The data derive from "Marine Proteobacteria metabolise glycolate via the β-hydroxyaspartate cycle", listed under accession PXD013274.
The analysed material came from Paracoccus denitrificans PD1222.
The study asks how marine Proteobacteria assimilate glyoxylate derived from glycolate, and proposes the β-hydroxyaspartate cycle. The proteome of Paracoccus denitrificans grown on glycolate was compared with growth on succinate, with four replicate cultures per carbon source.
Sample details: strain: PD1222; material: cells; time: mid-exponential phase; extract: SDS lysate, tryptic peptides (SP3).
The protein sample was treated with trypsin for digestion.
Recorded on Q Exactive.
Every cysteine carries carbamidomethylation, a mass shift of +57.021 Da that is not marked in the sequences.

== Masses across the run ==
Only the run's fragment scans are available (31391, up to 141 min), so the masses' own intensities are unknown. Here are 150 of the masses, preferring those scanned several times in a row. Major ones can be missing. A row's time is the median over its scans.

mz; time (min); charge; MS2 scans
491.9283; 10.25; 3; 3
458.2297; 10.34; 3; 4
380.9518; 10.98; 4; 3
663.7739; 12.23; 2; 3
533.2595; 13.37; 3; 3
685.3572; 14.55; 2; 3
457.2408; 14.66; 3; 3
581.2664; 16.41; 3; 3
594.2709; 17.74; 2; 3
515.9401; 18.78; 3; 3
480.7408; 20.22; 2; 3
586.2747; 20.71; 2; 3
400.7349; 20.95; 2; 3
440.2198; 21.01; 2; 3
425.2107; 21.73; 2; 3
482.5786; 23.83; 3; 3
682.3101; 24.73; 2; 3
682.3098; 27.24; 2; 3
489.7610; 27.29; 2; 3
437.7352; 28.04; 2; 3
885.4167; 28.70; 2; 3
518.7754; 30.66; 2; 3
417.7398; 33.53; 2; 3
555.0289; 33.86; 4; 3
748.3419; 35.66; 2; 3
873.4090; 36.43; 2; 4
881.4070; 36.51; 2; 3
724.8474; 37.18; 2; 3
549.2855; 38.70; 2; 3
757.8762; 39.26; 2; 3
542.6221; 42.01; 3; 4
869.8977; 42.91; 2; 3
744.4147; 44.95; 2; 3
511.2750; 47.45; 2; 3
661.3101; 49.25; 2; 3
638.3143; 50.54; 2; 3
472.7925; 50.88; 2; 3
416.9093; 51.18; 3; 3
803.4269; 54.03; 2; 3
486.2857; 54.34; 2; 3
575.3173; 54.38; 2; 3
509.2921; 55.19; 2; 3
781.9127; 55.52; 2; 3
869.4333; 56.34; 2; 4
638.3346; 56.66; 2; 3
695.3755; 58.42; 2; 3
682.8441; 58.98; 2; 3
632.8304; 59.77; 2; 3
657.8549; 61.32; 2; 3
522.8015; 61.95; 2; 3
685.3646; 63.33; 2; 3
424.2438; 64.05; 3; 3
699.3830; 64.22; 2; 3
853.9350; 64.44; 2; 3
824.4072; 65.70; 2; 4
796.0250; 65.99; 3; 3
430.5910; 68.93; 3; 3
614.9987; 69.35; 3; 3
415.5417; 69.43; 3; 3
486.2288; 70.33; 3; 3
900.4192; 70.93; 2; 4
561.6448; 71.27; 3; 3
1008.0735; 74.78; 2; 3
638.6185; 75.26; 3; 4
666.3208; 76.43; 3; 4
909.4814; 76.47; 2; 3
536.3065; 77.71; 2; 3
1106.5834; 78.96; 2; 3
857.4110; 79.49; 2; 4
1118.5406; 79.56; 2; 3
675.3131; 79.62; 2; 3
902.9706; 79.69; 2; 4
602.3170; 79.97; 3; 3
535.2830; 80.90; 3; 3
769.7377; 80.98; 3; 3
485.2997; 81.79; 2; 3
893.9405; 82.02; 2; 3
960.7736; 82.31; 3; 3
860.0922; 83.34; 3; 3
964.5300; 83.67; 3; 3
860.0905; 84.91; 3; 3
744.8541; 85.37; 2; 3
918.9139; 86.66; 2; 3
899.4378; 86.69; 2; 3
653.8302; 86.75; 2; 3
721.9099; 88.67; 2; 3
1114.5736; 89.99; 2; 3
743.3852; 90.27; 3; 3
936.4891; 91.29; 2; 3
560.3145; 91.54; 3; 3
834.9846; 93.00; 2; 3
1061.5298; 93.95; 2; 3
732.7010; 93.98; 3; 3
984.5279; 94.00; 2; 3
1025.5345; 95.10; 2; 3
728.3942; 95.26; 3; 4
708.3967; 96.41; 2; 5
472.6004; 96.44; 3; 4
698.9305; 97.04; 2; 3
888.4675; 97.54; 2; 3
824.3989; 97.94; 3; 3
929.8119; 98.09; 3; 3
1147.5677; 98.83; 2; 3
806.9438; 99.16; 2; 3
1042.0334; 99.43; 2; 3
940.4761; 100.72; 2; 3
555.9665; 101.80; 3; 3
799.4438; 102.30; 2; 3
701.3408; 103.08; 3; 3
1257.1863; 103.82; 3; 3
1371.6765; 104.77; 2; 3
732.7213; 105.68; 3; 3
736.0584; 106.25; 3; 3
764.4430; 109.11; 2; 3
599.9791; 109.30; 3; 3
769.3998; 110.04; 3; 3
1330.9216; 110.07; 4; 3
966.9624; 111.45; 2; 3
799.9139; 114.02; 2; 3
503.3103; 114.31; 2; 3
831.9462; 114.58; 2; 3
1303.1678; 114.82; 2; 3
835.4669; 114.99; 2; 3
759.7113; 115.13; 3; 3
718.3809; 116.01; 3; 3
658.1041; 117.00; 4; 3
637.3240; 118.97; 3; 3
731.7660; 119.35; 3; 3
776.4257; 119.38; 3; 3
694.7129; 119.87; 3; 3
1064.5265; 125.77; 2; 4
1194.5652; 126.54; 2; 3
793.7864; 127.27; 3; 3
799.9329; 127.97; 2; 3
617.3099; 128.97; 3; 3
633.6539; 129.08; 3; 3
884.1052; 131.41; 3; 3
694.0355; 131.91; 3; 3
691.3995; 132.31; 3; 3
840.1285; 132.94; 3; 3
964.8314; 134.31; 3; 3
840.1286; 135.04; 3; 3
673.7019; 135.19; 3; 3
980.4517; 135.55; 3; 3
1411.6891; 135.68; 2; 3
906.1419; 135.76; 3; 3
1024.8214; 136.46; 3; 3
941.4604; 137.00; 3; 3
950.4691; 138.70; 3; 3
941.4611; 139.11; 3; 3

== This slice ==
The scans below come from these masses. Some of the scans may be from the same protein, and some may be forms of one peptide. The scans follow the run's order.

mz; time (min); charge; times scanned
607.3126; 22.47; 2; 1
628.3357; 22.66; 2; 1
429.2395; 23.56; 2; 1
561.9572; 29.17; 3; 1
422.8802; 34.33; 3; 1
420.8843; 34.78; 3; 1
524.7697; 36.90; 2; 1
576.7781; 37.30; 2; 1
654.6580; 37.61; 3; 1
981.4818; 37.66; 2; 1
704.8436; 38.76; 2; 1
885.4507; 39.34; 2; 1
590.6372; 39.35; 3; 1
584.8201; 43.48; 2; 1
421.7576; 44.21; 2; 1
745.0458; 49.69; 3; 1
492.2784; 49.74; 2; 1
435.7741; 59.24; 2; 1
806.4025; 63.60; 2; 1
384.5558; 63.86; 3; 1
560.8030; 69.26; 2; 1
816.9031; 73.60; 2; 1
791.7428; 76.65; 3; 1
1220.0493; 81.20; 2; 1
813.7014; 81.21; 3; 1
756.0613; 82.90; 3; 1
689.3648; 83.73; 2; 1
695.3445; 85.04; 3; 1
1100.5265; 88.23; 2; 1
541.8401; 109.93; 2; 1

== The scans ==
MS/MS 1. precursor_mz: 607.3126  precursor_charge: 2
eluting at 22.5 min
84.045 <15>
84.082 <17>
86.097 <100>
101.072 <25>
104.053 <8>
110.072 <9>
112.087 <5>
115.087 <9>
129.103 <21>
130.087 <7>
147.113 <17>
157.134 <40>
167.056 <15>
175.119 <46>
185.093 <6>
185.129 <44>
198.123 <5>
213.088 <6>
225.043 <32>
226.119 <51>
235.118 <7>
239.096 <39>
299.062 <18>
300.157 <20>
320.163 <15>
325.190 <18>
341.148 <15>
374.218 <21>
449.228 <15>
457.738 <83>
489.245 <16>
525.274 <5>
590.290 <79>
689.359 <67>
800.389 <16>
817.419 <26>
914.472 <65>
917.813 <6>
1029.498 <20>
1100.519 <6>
Marked peaks: imm Q-NH3 84.045, imm L/I 86.097, imm Q 101.072, imm R-NH3 112.087, a2 157.134, y1 175.119, internal DP-CO 185.093, b2 185.129, internal PQ-CO 198.123, internal DP 213.088, internal PQ 226.119, b3 300.157, internal PQV 325.190, internal DPQ 341.148, y3 374.218, y8-NH3^2+ 449.228, y8^2+ 457.738, y4 489.245, b5 525.274, y5 590.290, y6 689.359, y7-NH3 800.389, y7 817.419, y8 914.472, y9 1029.498
Proposed peptide: LADPQVTDQAR, probability 99%

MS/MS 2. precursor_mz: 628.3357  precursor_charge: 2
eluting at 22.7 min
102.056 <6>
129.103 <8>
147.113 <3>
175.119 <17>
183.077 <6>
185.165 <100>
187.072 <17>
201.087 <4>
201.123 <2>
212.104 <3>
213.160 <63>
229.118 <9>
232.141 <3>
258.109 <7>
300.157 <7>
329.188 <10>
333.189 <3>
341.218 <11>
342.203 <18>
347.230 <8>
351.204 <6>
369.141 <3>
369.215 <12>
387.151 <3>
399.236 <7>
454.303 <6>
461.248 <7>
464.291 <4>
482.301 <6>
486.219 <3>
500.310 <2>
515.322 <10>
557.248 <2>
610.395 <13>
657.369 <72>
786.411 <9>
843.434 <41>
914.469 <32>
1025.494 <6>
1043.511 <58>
Marked peaks: imm E 102.056, y1 175.119, internal EA-H2O 183.077, a2 185.165, internal GE 187.072, internal EA 201.087, internal VE-CO 201.123, b2 213.160, internal VE 229.118, y2 232.141, internal EAG 258.109, internal VEA 300.157, y6^2+ 329.188, y3 333.189, b3 342.203, internal EAGE 387.151, y4 461.248, y6 657.369, y7 786.411, y8 843.434, y9 914.469, y10-H2O 1025.494, y10 1043.511
Proposed peptide: IVEAGEPVQTGR, probability 99%

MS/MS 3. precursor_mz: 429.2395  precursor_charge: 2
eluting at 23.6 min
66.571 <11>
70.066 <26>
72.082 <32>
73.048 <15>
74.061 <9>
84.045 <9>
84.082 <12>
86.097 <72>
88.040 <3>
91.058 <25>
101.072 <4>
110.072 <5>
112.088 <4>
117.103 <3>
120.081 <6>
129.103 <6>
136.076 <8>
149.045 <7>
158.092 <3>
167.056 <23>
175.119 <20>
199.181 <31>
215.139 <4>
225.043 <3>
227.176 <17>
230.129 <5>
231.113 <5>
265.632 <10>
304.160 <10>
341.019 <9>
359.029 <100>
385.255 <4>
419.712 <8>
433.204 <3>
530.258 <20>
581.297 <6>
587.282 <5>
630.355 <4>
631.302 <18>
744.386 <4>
Marked peaks: imm P 70.066, imm T 74.061, imm E-H2O 84.045, imm L/I 86.097, imm R-NH3 112.088, y1-NH3 158.092, y1 175.119, a2 199.181, internal LT 215.139, b2 227.176, y4^2+ 265.632, y2 304.160, y3 433.204, y4 530.258, y5 631.302, y6 744.386
Proposed peptide: LLTPEER, probability 95%

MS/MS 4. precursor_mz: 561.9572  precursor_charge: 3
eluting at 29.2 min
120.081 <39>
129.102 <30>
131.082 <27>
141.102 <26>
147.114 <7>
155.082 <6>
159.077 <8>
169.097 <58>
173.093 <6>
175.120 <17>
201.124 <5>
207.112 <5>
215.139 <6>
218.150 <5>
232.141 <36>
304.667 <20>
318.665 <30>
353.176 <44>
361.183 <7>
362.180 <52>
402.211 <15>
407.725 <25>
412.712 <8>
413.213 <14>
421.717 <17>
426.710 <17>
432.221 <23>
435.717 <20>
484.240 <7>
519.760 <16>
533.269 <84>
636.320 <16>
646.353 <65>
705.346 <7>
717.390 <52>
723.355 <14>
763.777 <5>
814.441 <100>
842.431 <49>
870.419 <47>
Marked peaks: imm F 120.081, a2 131.082, internal PA-CO 141.102, internal TA-H2O 155.082, b2 159.077, internal PA 169.097, internal TA 173.093, y1 175.120, internal IT 215.139, y2 232.141, b6^2+ 318.665, b7-H2O^2+ 353.176, y3 361.183, b7^2+ 362.180, b4 402.211, y8^2+ 407.725, b8-H2O^2+ 426.710, y4 432.221, b8^2+ 435.717, b9^2+ 484.240, b10^2+ 519.760, y5 533.269, b6 636.320, y6 646.353, b7-H2O 705.346, y7 717.390, b7 723.355, y8 814.441, p^2+ 842.431, b8 870.419
Proposed peptide: SASRPHSFPAITAEGR, probability 99%

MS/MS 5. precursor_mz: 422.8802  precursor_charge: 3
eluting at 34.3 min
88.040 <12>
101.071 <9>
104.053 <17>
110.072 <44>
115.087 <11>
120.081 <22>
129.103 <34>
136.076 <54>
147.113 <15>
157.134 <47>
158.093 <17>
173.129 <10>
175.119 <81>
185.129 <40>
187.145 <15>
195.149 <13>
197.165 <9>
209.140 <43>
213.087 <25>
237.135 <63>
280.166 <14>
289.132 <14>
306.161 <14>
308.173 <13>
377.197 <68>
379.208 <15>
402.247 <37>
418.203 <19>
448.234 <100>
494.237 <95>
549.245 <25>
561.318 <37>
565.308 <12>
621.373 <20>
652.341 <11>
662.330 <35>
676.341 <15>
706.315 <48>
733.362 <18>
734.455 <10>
Marked peaks: imm D 88.040, imm M 104.053, imm H 110.072, y1-NH3 158.093, y1 175.119, a2 209.140, internal DP 213.087, b2 237.135, y2-NH3 289.132, y2 306.161, b3 308.173, y3 377.197, b4 379.208, y4 448.234, b5 494.237, y5 561.318, y6 676.341, b7 706.315
Proposed peptide: HVAADPDLAAMR, probability 99%
Probably mixed in: IALMEGGR [z=2] - b2 185.129, y4 418.203, y5 549.245, y6 662.330, y7 733.362

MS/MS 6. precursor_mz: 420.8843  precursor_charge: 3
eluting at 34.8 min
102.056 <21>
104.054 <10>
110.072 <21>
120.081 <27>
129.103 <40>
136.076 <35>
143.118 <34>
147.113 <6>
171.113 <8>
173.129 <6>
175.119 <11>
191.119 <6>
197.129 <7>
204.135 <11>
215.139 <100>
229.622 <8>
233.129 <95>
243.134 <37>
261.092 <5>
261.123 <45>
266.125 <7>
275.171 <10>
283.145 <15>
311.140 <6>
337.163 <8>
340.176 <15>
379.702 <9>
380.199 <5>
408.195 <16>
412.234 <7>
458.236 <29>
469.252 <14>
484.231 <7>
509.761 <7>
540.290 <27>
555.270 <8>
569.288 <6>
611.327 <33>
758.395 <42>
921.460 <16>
Marked peaks: imm E 102.056, imm H 110.072, imm F 120.081, y1-H2O 129.103, imm Y 136.076, y1 147.113, y2 204.135, a2 215.139, internal PY-CO 233.129, b2 243.134, internal PY 261.123, internal AGH 266.125, y3 275.171, internal YF-CO 283.145, internal YF 311.140, internal AAGH 337.163, y10^3+ 340.176, y8^2+ 379.702, internal PYF 408.195, y4 412.234, y5 469.252, y10^2+ 509.761, y6 540.290, y7 611.327, y8 758.395, y9 921.460
Proposed peptide: LEPYFAAGHAGK, probability 99%

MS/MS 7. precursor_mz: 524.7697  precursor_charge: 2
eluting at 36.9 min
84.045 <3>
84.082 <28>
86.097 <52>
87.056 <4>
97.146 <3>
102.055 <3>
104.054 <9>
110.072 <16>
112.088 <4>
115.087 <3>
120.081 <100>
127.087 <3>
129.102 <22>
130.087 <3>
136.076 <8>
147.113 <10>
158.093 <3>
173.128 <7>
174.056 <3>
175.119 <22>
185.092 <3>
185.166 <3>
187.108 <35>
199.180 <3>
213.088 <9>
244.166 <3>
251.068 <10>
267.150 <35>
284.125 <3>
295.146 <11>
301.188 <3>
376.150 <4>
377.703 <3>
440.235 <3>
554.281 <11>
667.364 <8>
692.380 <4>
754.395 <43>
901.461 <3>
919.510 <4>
Marked peaks: imm Q-NH3 84.045, imm L/I 86.097, imm N 87.056, imm H 110.072, imm R-NH3 112.088, imm F 120.081, y1-NH3 158.093, y1 175.119, a2 267.150, b2 295.146, y6^2+ 377.703, y3 440.235, y4 554.281, y5 667.364, y6 754.395, y7 901.461
Proposed peptide: FFSLNQHR, probability 99%

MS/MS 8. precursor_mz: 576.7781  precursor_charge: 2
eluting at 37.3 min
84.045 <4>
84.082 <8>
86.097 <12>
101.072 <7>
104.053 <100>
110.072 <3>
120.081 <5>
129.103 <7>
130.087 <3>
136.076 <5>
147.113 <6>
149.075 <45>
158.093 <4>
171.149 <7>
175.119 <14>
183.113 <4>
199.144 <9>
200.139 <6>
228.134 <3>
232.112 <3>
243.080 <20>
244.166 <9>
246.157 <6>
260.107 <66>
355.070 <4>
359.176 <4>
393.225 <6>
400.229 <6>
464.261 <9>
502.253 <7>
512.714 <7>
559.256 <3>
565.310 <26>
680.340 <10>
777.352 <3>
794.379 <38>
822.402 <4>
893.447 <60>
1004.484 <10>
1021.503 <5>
Marked peaks: imm Q-NH3 84.045, imm Q 101.072, imm M 104.053, imm F 120.081, y1-NH3 158.093, y1 175.119, internal QV-CO 200.139, internal QV 228.134, a2 232.112, b2-NH3 243.080, y2 246.157, b2 260.107, b3 359.176, y3 393.225, y4 464.261, y9-H2O^2+ 502.253, y5 565.310, y6 680.340, y7-NH3 777.352, y7 794.379, y8 893.447, y9-NH3 1004.484, y9 1021.503
Proposed peptide: MQVNDTAFAR, probability 99%

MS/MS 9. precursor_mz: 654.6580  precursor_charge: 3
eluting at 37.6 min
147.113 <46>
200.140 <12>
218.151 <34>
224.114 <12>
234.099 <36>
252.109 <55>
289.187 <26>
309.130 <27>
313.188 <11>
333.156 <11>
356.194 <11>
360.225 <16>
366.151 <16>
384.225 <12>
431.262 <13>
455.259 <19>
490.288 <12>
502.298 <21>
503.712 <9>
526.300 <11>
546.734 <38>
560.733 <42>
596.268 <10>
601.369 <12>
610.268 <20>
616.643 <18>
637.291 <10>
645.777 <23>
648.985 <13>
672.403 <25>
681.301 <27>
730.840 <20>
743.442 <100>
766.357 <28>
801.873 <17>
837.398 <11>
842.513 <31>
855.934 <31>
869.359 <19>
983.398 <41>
Marked peaks: y1 147.113, y2-H2O 200.140, y2 218.151, a3 224.114, b3-H2O 234.099, b3 252.109, y3 289.187, b4 309.130, internal AAVA 313.188, y4 360.225, b5 366.151, y5 431.262, y11^2+ 490.288, y6 502.298, b12^2+ 560.733, y7 601.369, b13^2+ 610.268, y20^3+ 616.643, b14^2+ 645.777, p-NH3^3+ 648.985, y8 672.403, b15^2+ 681.301, b16^2+ 730.840, y9 743.442, b17^2+ 766.357, b18^2+ 801.873, b19^2+ 837.398, y10 842.513, y19^2+ 855.934, b11 983.398
Proposed peptide: GGHGGPNYGADHVAAVAAAAAK, probability 99%

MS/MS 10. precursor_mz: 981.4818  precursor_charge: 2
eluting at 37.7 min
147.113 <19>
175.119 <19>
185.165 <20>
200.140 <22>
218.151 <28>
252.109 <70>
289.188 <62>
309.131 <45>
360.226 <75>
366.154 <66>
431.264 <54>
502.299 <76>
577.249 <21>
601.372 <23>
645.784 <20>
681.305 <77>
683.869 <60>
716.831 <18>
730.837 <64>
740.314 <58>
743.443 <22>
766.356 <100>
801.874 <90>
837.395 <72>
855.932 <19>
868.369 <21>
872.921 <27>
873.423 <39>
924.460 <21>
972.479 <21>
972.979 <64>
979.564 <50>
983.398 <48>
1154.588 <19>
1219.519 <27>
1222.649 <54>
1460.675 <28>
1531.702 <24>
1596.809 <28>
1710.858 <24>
Same neutral mass as scan 9, in a different charge state and at about the same time. Recurring here: scan 9's y2, y3, y4, y5, y6, y7, y9 and y19^2+.
Marked peaks: y1 147.113, y2-H2O 200.140, y2 218.151, b3 252.109, y3 289.188, b4 309.131, y4 360.226, b5 366.154, y5 431.264, y6 502.299, b7 577.249, y7 601.372, b14^2+ 645.784, b15^2+ 681.305, b16^2+ 730.837, b8 740.314, y9 743.443, b17^2+ 766.356, b18^2+ 801.874, b19^2+ 837.395, y19^2+ 855.932, b10 868.369, b20^2+ 872.921, b20^2+ isotope 873.423, y20^2+ 924.460, p-H2O^2+ 972.479, p-NH3^2+ 972.979, y11 979.564, b11 983.398, b13 1219.519, y14 1222.649, b16 1460.675, b17 1531.702, y17 1596.809, y19 1710.858
Proposed peptide: GGHGGPNYGADHVAAVAAAAAK, probability 99%

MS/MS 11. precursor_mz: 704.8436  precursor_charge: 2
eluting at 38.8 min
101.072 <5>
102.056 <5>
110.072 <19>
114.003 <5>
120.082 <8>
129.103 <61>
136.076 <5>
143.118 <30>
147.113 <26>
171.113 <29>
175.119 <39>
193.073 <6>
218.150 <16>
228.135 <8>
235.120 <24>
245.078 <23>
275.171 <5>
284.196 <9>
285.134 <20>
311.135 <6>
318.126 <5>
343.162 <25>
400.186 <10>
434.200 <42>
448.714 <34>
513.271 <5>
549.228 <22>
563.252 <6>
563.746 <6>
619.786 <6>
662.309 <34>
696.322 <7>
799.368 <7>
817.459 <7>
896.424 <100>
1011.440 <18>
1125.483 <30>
Marked peaks: imm H 110.072, a2 143.118, b2 171.113, y1 175.119, internal IN 228.135, internal PH 235.120, b3 284.196, internal IND 343.162, y7^2+ 400.186, y4 434.200, y8^2+ 448.714, b5 513.271, y5 549.228, y10^2+ 563.252, y11^2+ 619.786, y6 662.309, p-NH3^2+ 696.322, y7 799.368, y8 896.424, y9 1011.440, y10 1125.483
Proposed peptide: GLINDPHLDGSDR, probability 99%

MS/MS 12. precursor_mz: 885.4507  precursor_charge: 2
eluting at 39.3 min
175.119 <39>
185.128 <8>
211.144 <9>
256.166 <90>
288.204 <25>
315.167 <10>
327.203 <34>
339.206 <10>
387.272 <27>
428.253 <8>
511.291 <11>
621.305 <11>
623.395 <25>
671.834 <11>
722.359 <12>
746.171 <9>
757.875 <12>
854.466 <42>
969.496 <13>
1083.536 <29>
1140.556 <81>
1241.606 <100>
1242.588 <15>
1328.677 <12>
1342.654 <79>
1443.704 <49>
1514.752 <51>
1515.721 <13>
Marked peaks: y1 175.119, internal AI 185.128, b3 256.166, y2 288.204, b4 327.203, y3 387.272, b5 428.253, b6-H2O 511.291, y11^2+ 621.305, y5 623.395, y12^2+ 671.834, y13^2+ 722.359, y14^2+ 757.875, y7 854.466, y8 969.496, y9 1083.536, y10 1140.556, y11 1241.606, y12 1342.654, y13 1443.704, y14 1514.752
Proposed peptide: AAIATTTGNDACHVVLR, probability 99%

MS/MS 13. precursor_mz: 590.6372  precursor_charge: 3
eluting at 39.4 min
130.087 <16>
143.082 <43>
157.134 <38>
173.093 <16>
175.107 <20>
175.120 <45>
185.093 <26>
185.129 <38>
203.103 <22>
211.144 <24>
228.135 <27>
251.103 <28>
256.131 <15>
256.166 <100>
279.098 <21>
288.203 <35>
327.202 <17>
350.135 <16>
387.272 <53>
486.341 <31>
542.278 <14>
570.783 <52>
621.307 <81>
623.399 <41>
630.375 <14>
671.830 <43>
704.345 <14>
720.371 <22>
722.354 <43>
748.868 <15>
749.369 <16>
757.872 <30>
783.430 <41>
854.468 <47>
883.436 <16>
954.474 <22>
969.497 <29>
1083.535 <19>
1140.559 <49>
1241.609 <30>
Same neutral mass as scan 12, in a different charge state and at about the same time. Recurring here: that scan's y8, y9, y10, y11, y11^2+, y12^2+, y13^2+ and y14^2+.
Marked peaks: b2 143.082, internal AI-CO 157.134, internal AT 173.093, internal TT-CO 175.107, y1 175.120, internal TT-H2O 185.093, internal AI 185.129, internal TT 203.103, b3 256.166, y2 288.203, b4 327.202, y3 387.272, y4 486.341, y9^2+ 542.278, y10^2+ 570.783, y11^2+ 621.307, y5 623.399, y12^2+ 671.830, y13^2+ 722.354, y14-H2O^2+ 748.868, y14-H2O^2+ isotope 749.369, y14^2+ 757.872, y6 783.430, y7 854.468, y8 969.497, y9 1083.535, y10 1140.559, y11 1241.609
Proposed peptide: AAIATTTGNDACHVVLR, probability 99%

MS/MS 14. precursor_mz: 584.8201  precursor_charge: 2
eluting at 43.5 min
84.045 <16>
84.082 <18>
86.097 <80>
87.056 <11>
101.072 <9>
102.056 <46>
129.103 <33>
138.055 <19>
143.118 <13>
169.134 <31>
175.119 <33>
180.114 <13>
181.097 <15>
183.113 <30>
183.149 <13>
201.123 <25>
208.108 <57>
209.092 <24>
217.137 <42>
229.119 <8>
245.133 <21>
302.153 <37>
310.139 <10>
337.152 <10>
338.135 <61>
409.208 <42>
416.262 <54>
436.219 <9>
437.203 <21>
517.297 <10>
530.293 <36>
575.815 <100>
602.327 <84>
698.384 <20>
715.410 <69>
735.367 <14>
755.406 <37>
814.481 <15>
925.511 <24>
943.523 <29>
Marked peaks: imm E-H2O 84.045, imm L/I 86.097, a1 101.072, imm E 102.056, y1 175.119, internal EV-CO 201.123, b2-H2O 208.108, b2-NH3 209.092, internal EV 229.119, b3-H2O 337.152, b3-NH3 338.135, y4 416.262, b4-H2O 436.219, b4-NH3 437.203, p-H2O^2+ 575.815, y6 602.327, y7-NH3 698.384, y7 715.410, b7-H2O 735.367, y8 814.481, y9-H2O 925.511, y9 943.523
Proposed peptide: QPEVIADVAAR, probability 99%

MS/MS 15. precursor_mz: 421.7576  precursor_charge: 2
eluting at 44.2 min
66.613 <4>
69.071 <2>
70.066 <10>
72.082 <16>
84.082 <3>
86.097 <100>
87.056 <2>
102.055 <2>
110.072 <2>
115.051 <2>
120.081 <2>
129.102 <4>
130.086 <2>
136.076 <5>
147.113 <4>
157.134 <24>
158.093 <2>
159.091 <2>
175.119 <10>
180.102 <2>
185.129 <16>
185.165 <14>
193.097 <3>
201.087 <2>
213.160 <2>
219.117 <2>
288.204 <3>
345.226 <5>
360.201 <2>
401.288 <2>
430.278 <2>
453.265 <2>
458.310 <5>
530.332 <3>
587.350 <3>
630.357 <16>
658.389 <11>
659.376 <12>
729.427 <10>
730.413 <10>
Marked peaks: imm L/I 86.097, imm E 102.055, a2 157.134, y1-NH3 158.093, y1 175.119, b2 185.129, internal AE 201.087, y2 288.204, y3 345.226, y4 458.310, y5 587.350, y6 658.389, y7 729.427
Proposed peptide: IAAELGLR, probability 99%

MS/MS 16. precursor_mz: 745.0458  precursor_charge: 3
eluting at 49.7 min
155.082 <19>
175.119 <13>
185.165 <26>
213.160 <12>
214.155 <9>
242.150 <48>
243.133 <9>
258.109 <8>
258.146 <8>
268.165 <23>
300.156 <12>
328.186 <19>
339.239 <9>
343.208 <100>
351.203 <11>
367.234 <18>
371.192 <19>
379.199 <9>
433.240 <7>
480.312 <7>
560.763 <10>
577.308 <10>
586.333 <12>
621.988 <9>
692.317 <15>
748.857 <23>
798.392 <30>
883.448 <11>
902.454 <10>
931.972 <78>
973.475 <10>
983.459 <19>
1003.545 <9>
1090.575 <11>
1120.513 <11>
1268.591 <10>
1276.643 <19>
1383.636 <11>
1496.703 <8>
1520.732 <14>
Marked peaks: internal PG 155.082, y1 175.119, internal IV-CO 185.165, internal IV 213.160, a3 214.155, b3 242.150, internal IE 243.133, internal PGI 268.165, internal GIE 300.156, internal VID 328.186, y3 343.208, internal PGIV 367.234, b4 371.192, y5 586.333, y13^2+ 692.317, y14^2+ 748.857, y15^2+ 798.392, y17^2+ 883.448, y18^2+ 931.972, y9 973.475, y12 1268.591, y13 1383.636, y14 1496.703
Proposed peptide: AGIEPGIVIDASHANSDKDPAR, probability 99%
Probably mixed in: GVTLHGAYDFGPTR [z=2] - b3 258.146, y5 577.308, y9 983.459, y10 1120.513

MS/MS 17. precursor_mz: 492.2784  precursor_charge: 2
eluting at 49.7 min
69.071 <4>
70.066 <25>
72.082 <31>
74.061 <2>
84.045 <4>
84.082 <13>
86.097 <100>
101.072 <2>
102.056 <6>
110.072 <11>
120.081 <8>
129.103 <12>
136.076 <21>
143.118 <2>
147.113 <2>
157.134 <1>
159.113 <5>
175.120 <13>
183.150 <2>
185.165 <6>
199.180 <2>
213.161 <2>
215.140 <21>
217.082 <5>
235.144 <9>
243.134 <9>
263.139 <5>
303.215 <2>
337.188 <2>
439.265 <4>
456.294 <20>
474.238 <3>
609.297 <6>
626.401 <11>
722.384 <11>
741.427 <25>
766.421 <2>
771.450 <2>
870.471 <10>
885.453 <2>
Marked peaks: imm P 70.066, imm E-H2O 84.045, imm L/I 86.097, imm E 102.056, y1 175.120, a2 215.140, b2 243.134, y4-NH3 439.265, y4 456.294, y6 626.401, y7 741.427, y8 870.471
Proposed peptide: IEDGLPLAR, probability 99%

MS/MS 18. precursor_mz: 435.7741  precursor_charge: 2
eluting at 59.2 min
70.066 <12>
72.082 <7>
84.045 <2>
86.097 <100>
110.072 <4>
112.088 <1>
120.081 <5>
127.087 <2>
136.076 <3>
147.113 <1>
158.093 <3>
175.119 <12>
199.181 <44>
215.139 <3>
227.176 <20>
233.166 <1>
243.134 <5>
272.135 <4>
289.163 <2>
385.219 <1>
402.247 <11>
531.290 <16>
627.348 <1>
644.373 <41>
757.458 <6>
Marked peaks: imm E-H2O 84.045, imm L/I 86.097, imm R-NH3 112.088, y1-NH3 158.093, y1 175.119, a2 199.181, internal LE-CO 215.139, b2 227.176, internal LE 243.134, y2-NH3 272.135, y2 289.163, y3-NH3 385.219, y3 402.247, y4 531.290, y5-NH3 627.348, y5 644.373, y6 757.458
Proposed peptide: LLLEINR, probability 80%; else LLIELNR, probability 20%
Leucine and isoleucine cannot be told apart here.

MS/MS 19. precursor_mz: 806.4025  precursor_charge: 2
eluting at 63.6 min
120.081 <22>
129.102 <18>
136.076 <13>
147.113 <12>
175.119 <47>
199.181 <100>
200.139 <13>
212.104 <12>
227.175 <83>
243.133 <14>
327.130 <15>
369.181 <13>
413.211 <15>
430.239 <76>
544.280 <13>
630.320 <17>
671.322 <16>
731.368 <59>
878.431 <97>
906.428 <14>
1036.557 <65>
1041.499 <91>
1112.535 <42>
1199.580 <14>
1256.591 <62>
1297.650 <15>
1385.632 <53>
Marked peaks: imm F 120.081, imm Y 136.076, y1 175.119, a2 199.181, b2 227.175, internal LE 243.133, y4-NH3 413.211, y4 430.239, y6 630.320, y7 731.368, y8 878.431, y9 1041.499, y10 1112.535, y12 1256.591, y13 1385.632
Proposed peptide: LLEGSAYFTAEPSAR, probability 99%

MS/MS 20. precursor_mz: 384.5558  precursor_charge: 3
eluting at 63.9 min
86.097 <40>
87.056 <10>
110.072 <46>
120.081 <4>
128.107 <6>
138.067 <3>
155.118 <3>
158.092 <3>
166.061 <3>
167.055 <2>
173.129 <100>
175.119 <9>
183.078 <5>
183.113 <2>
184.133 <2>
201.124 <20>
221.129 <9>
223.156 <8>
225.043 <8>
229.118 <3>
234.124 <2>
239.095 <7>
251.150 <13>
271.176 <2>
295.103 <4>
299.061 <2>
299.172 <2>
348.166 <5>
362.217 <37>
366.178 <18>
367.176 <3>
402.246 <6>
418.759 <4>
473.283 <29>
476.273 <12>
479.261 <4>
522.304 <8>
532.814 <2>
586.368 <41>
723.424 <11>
Marked peaks: imm L/I 86.097, imm N 87.056, imm H 110.072, y1-NH3 158.092, a2 173.129, y1 175.119, b2-H2O 183.113, b2 201.124, internal LH-CO 223.156, internal LD 229.118, internal LH 251.150, y2-NH3 271.176, internal LAN 299.172, y6^2+ 362.217, internal DLH 366.178, y3 402.246, y7^2+ 418.759, y4 473.283, y8^2+ 476.273, internal LDLH 479.261, y9^2+ 532.814, y5 586.368, y6 723.424
Proposed peptide: SLDLHLANLR, probability 99%

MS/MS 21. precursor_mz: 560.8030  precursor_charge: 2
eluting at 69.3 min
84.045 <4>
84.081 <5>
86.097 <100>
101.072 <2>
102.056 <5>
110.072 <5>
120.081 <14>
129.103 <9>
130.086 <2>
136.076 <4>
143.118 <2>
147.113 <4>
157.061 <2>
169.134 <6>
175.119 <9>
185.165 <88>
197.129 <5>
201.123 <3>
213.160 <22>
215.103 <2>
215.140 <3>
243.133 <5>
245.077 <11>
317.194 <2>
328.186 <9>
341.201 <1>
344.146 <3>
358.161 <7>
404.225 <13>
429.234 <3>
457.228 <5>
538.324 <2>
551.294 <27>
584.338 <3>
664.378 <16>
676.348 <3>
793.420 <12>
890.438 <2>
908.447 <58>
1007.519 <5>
Marked peaks: imm E-H2O 84.045, imm L/I 86.097, imm E 102.056, imm F 120.081, y1 175.119, a2 185.165, b2 213.160, internal VD 215.103, internal EL-CO 215.140, internal EL 243.133, internal DE 245.077, y3 317.194, b3 328.186, internal VDE 344.146, internal DEL 358.161, y4 404.225, a4 429.234, b4 457.228, y5 551.294, y6 664.378, y7 793.420, y8-H2O 890.438, y8 908.447, y9 1007.519
Proposed peptide: LVDELFSAAR, probability 99%

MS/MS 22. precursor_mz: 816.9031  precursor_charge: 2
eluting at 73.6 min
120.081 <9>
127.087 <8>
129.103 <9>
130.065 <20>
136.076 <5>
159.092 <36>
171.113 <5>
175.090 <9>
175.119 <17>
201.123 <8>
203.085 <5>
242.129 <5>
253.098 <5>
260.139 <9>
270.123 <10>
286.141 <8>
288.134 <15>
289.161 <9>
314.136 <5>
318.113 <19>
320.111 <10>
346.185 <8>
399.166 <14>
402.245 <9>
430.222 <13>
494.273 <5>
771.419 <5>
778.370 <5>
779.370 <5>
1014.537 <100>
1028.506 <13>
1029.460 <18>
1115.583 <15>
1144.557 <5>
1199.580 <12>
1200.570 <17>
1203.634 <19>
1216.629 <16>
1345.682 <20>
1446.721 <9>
Marked peaks: imm W 159.092, y1 175.119, a2 260.139, b2-H2O 270.123, b2 288.134, y2 289.161, b3-H2O 399.166, y3 402.245, y8 1014.537, y9 1115.583, y10 1216.629, y11 1345.682, y12 1446.721
Proposed peptide: WTETTPTWEVINR, probability 99%

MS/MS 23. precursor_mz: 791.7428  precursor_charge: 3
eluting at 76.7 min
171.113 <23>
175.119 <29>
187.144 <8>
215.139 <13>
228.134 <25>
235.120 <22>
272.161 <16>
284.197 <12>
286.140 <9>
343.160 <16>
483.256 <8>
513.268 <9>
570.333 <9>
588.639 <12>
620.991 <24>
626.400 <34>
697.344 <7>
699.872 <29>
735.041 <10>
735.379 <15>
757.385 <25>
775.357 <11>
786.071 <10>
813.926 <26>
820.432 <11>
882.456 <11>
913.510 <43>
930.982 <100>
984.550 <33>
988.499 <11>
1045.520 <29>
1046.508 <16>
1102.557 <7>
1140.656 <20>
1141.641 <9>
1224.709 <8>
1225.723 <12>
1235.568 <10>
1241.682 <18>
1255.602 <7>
Against scan 11, this peptide measures about 964.53 Da heavier. The peaks in common include that scan's b2, b3, b5 and y1. Moved by the same mass, divided by the ion's charge: scan 11's y7^2+ to 882.456 (y16^2+ here), y8^2+ to 930.982 (y17^2+ here), y10^2+ to 1045.520 (y19^2+ here).
Marked peaks: b2 171.113, y1 175.119, internal IN 228.134, internal PH 235.120, b3 284.197, internal LDG 286.140, internal IND 343.160, b5 513.268, y10^2+ 570.333, y6 626.400, y19^3+ 697.344, y13^2+ 699.872, y20^3+ 735.041, y20^3+ isotope 735.379, y14^2+ 757.385, p-NH3^3+ 786.071, y15^2+ 813.926, y16^2+ 882.456, y17^2+ 930.982, y18^2+ 988.499, y19^2+ 1045.520
Proposed peptide: GLINDPHLDGSDRIEDGLPLAR, probability 99%
Probably mixed in: SALATGVAPEGLAGLTR [z=2] - b3 272.161, y9 913.510, y10 984.550, y13 1241.682

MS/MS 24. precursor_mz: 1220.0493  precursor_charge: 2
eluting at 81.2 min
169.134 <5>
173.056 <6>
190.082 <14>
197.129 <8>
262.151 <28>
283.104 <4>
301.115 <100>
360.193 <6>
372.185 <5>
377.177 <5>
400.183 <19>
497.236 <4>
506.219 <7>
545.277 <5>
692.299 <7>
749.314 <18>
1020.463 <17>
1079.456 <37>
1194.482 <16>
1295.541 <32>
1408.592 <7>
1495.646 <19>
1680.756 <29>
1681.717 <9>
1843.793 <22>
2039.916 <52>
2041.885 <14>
Marked peaks: internal VP-CO 169.134, b2 173.056, internal VP 197.129, y2 262.151, b3-H2O 283.104, b3 301.115, internal PVY 360.193, a4 372.185, y3 377.177, b4 400.183, b5 497.236, y4 506.219, y5 692.299, y6 749.314, y18^2+ 1020.463, y9 1079.456, y10 1194.482, y11 1295.541, y13 1495.646, y16 1843.793, y18 2039.916
Proposed peptide: DGQVPVYGQSITDGCLGWEDSR, probability 99%

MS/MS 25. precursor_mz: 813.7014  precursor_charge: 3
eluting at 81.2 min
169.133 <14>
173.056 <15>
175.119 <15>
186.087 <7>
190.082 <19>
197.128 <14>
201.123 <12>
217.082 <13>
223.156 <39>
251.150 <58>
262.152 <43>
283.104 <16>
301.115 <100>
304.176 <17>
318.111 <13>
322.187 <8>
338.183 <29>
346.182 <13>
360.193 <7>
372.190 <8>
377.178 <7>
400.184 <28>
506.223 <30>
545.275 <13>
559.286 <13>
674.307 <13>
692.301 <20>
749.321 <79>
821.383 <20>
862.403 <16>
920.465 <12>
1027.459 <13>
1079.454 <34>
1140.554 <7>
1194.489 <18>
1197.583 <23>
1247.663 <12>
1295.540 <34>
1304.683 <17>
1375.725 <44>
The same neutral mass as scan 24, in a different charge state and at about the same time. Recurring here: that scan's y2, y3, y4, y5, y6, y9, y10 and y11.
Marked peaks: internal VP-CO 169.133, b2 173.056, y1 175.119, internal GQ 186.087, internal VP 197.128, internal SI 201.123, internal TD 217.082, y2 262.152, b3-H2O 283.104, b3 301.115, internal PVY 360.193, a4 372.190, y3 377.178, b4 400.184, y4 506.223, internal PVYGQ 545.275, y5 692.301, y6 749.321, y7 862.403, y9 1079.454, y10 1194.489, y11 1295.540
Proposed peptide: DGQVPVYGQSITDGCLGWEDSR, probability 99%

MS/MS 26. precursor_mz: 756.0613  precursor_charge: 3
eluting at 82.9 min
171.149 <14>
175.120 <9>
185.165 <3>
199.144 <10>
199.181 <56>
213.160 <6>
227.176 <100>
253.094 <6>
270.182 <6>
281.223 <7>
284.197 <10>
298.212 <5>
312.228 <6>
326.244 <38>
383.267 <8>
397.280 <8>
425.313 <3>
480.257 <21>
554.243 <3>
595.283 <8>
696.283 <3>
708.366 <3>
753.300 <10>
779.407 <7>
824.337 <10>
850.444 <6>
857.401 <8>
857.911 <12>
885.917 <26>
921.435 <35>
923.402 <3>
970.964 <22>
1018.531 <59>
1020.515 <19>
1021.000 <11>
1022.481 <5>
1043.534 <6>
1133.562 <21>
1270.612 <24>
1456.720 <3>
Marked peaks: internal VV-CO 171.149, y1 175.120, internal LV-CO 185.165, internal VV 199.144, a2 199.181, internal LV 213.160, b2 227.176, internal HD 253.094, internal VVA 270.182, internal LVV 312.228, b3 326.244, internal LVVA 383.267, b4 425.313, y4 480.257, y5 595.283, y6 708.366, y7 779.407, y8 850.444, y16^2+ 857.401, y17^2+ 885.917, y18^2+ 921.435, y19^2+ 970.964, y10 1018.531, y11 1133.562, y12 1270.612, y14 1456.720
Proposed peptide: LLVVAGPCSVHDPAAALDYAAR, probability 99%

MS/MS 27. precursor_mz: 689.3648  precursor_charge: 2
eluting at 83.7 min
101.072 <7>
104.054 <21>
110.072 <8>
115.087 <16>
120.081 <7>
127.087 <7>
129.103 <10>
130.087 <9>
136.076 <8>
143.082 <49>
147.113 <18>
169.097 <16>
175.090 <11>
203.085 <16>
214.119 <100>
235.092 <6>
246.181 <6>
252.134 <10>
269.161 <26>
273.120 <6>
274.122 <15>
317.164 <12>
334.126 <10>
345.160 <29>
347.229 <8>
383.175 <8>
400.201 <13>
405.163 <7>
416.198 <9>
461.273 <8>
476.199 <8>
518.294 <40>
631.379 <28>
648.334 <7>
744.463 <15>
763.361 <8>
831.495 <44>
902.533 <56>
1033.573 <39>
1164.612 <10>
Marked peaks: imm M 104.054, a2 115.087, y1-H2O 129.103, y1-NH3 130.087, b2 143.082, y1 147.113, internal AM-CO 175.090, internal AM 203.085, b3 214.119, y2 246.181, internal GNT 273.120, internal AAM 274.122, a4 317.164, internal AMM 334.126, b4 345.160, y3 347.229, internal AAMM 405.163, y4 461.273, b5 476.199, y5 518.294, y6 631.379, y7 744.463, y8 831.495, y9 902.533, y10 1033.573, y11 1164.612
Proposed peptide: AAAMMASLLGNTVK, probability 99%

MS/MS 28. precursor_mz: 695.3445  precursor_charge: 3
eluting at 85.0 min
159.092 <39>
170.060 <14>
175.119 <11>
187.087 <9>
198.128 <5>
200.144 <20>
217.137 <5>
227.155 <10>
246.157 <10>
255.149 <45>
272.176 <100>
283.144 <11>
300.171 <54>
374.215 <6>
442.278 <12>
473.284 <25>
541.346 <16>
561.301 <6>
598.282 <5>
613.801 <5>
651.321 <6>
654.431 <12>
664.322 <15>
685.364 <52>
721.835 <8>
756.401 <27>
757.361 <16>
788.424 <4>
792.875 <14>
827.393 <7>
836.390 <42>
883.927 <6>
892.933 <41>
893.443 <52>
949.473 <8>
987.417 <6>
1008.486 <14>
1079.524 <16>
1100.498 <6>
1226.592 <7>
Marked peaks: imm W 159.092, y1 175.119, y2 246.157, a2 272.176, b2 300.171, y3 374.215, y4 473.284, y11^2+ 613.801, y12^2+ 664.322, y6 685.364, y13^2+ 721.835, y7 756.401, y14^2+ 757.361, y15^2+ 792.875, y16-H2O^2+ 827.393, y16^2+ 836.390, y17-H2O^2+ 883.927, y17^2+ 892.933, y17^2+ isotope 893.443, y18^2+ 949.473, y9 1008.486, y10 1079.524, y11 1226.592
Proposed peptide: WLISAADTFADHAPDVQAR, probability 99%

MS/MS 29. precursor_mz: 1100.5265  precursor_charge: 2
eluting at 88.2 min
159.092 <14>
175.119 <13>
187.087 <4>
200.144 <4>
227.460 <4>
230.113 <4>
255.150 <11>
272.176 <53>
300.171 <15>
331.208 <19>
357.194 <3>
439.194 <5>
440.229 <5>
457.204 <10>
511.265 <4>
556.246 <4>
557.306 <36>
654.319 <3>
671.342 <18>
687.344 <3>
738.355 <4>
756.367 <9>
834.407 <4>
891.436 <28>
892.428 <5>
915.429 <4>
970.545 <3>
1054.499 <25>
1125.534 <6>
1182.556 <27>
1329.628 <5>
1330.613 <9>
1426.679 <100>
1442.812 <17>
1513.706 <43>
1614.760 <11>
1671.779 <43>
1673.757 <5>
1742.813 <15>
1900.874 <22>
Marked peaks: imm W 159.092, y1 175.119, internal GTA 230.113, a2 272.176, b2 300.171, y3 331.208, b3 357.194, b4-H2O 440.229, b5-H2O 511.265, y5 557.306, y6-NH3 654.319, y6 671.342, b7 687.344, b8-H2O 756.367, y7 834.407, y8 891.436, y9 1054.499, y10 1125.534, y11 1182.556, y12 1329.628, y13 1426.679, y14 1513.706, y15 1614.760, y16 1671.779, y17 1742.813, y19 1900.874
Proposed peptide: WIGTAGTSPFGAYGYNPEGVR, probability 99%

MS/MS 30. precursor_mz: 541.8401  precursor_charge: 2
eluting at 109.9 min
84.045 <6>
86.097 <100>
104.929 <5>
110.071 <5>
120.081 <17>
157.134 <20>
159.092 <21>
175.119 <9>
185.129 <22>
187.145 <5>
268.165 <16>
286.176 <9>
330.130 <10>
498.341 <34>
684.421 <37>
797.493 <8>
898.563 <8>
Marked peaks: imm L/I 86.097, a2 157.134, imm W 159.092, y1 175.119, b2 185.129, b3-H2O 268.165, b3 286.176, y4 498.341, y5 684.421
Proposed peptide: LATLWPLLR, probability 99%

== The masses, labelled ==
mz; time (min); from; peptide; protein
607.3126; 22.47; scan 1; LADPQVTDQAR; Putative FecR (A1BAQ4)
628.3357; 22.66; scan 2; IVEAGEPVQTGR; Uncharacterized protein (A1B5P8)
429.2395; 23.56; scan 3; LLTPEER; VWA containing CoxE family protein (A1B960)
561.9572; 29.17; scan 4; SASRPHSFPAITAEGR; Phospho-2-dehydro-3-deoxyheptonate aldolase (A1BBF8)
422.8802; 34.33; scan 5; HVAADPDLAAMR; Uncharacterized protein (A1B5P8)
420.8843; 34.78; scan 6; LEPYFAAGHAGK; Uncharacterized protein (A1B5P8)
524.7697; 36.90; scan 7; FFSLNQHR; Uncharacterized protein (A1B5P8)
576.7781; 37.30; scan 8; MQVNDTAFAR; Uncharacterized protein (A1B5P8)
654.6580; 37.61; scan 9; GGHGGPNYGADHVAAVAAAAAK; Phospho-2-dehydro-3-deoxyheptonate aldolase (A1BBF8)
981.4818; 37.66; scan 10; GGHGGPNYGADHVAAVAAAAAK; Phospho-2-dehydro-3-deoxyheptonate aldolase (A1BBF8)
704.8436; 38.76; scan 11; GLINDPHLDGSDR; Phospho-2-dehydro-3-deoxyheptonate aldolase (A1BBF8)
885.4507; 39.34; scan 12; AAIATTTGNDACHVVLR; Phospho-2-dehydro-3-deoxyheptonate aldolase (A1BBF8)
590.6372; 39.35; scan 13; AAIATTTGNDACHVVLR; Phospho-2-dehydro-3-deoxyheptonate aldolase (A1BBF8)
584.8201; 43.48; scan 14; QPEVIADVAAR; Phospho-2-dehydro-3-deoxyheptonate aldolase (A1BBF8)
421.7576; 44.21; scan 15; IAAELGLR; Putative FecR (A1BAQ4)
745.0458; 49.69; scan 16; AGIEPGIVIDASHANSDKDPAR; Phospho-2-dehydro-3-deoxyheptonate aldolase (A1BBF8)
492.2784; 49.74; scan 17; IEDGLPLAR; Phospho-2-dehydro-3-deoxyheptonate aldolase (A1BBF8)
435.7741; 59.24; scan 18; LLLEINR (I or L uncertain); Phospho-2-dehydro-3-deoxyheptonate aldolase (A1BBF8)
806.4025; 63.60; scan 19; LLEGSAYFTAEPSAR; Putative FecR (A1BAQ4)
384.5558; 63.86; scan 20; SLDLHLANLR; Uncharacterized protein (A1B5P8)
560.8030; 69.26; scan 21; LVDELFSAAR; VWA containing CoxE family protein (A1B960)
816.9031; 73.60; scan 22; WTETTPTWEVINR; VWA containing CoxE family protein (A1B960)
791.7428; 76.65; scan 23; GLINDPHLDGSDRIEDGLPLAR; Phospho-2-dehydro-3-deoxyheptonate aldolase (A1BBF8)
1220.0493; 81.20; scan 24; DGQVPVYGQSITDGCLGWEDSR; Phospho-2-dehydro-3-deoxyheptonate aldolase (A1BBF8)
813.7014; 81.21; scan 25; DGQVPVYGQSITDGCLGWEDSR; Phospho-2-dehydro-3-deoxyheptonate aldolase (A1BBF8)
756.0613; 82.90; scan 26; LLVVAGPCSVHDPAAALDYAAR; Phospho-2-dehydro-3-deoxyheptonate aldolase (A1BBF8)
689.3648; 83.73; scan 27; AAAMMASLLGNTVK; Uncharacterized protein (A1B5P8)
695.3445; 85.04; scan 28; WLISAADTFADHAPDVQAR; Uncharacterized protein (A1B5P8)
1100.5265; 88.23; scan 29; WIGTAGTSPFGAYGYNPEGVR; VWA containing CoxE family protein (A1B960)
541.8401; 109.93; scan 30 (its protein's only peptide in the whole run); LATLWPLLR; Auxin Efflux Carrier (A1B552) (rests on one peptide)

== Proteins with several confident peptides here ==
- Scans 1, 15 and 19: 3 peptides of Putative FecR (Pden_4534, A1BAQ4). These scans cover residues 26-36, 147-161 and 297-304 of its 316 residues.
- Scans 2, 5, 6, 7, 8, 20, 27 and 28: 8 peptides of Uncharacterized protein (Pden_2758, A1B5P8). These scans cover residues 31-38, 46-57, 60-71, 75-84, 136-168, 221-232 and 241-250 of its 267 residues.
- Scans 3, 21, 22 and 29: 4 peptides of VWA containing CoxE family protein (Pden_3988, A1B960). These scans cover residues 95-101, 134-154, 252-261 and 288-300 of its 393 residues.
- Scans 4, 9, 10, 11, 12, 13, 14, 16, 17, 18, 23, 24, 25 and 26: 11 peptides of Phospho-2-dehydro-3-deoxyheptonate aldolase (Pden_4791, A1BBF8). These scans cover residues 67-88, 119-140, 142-148, 215-302 and 328-349 of its 367 residues.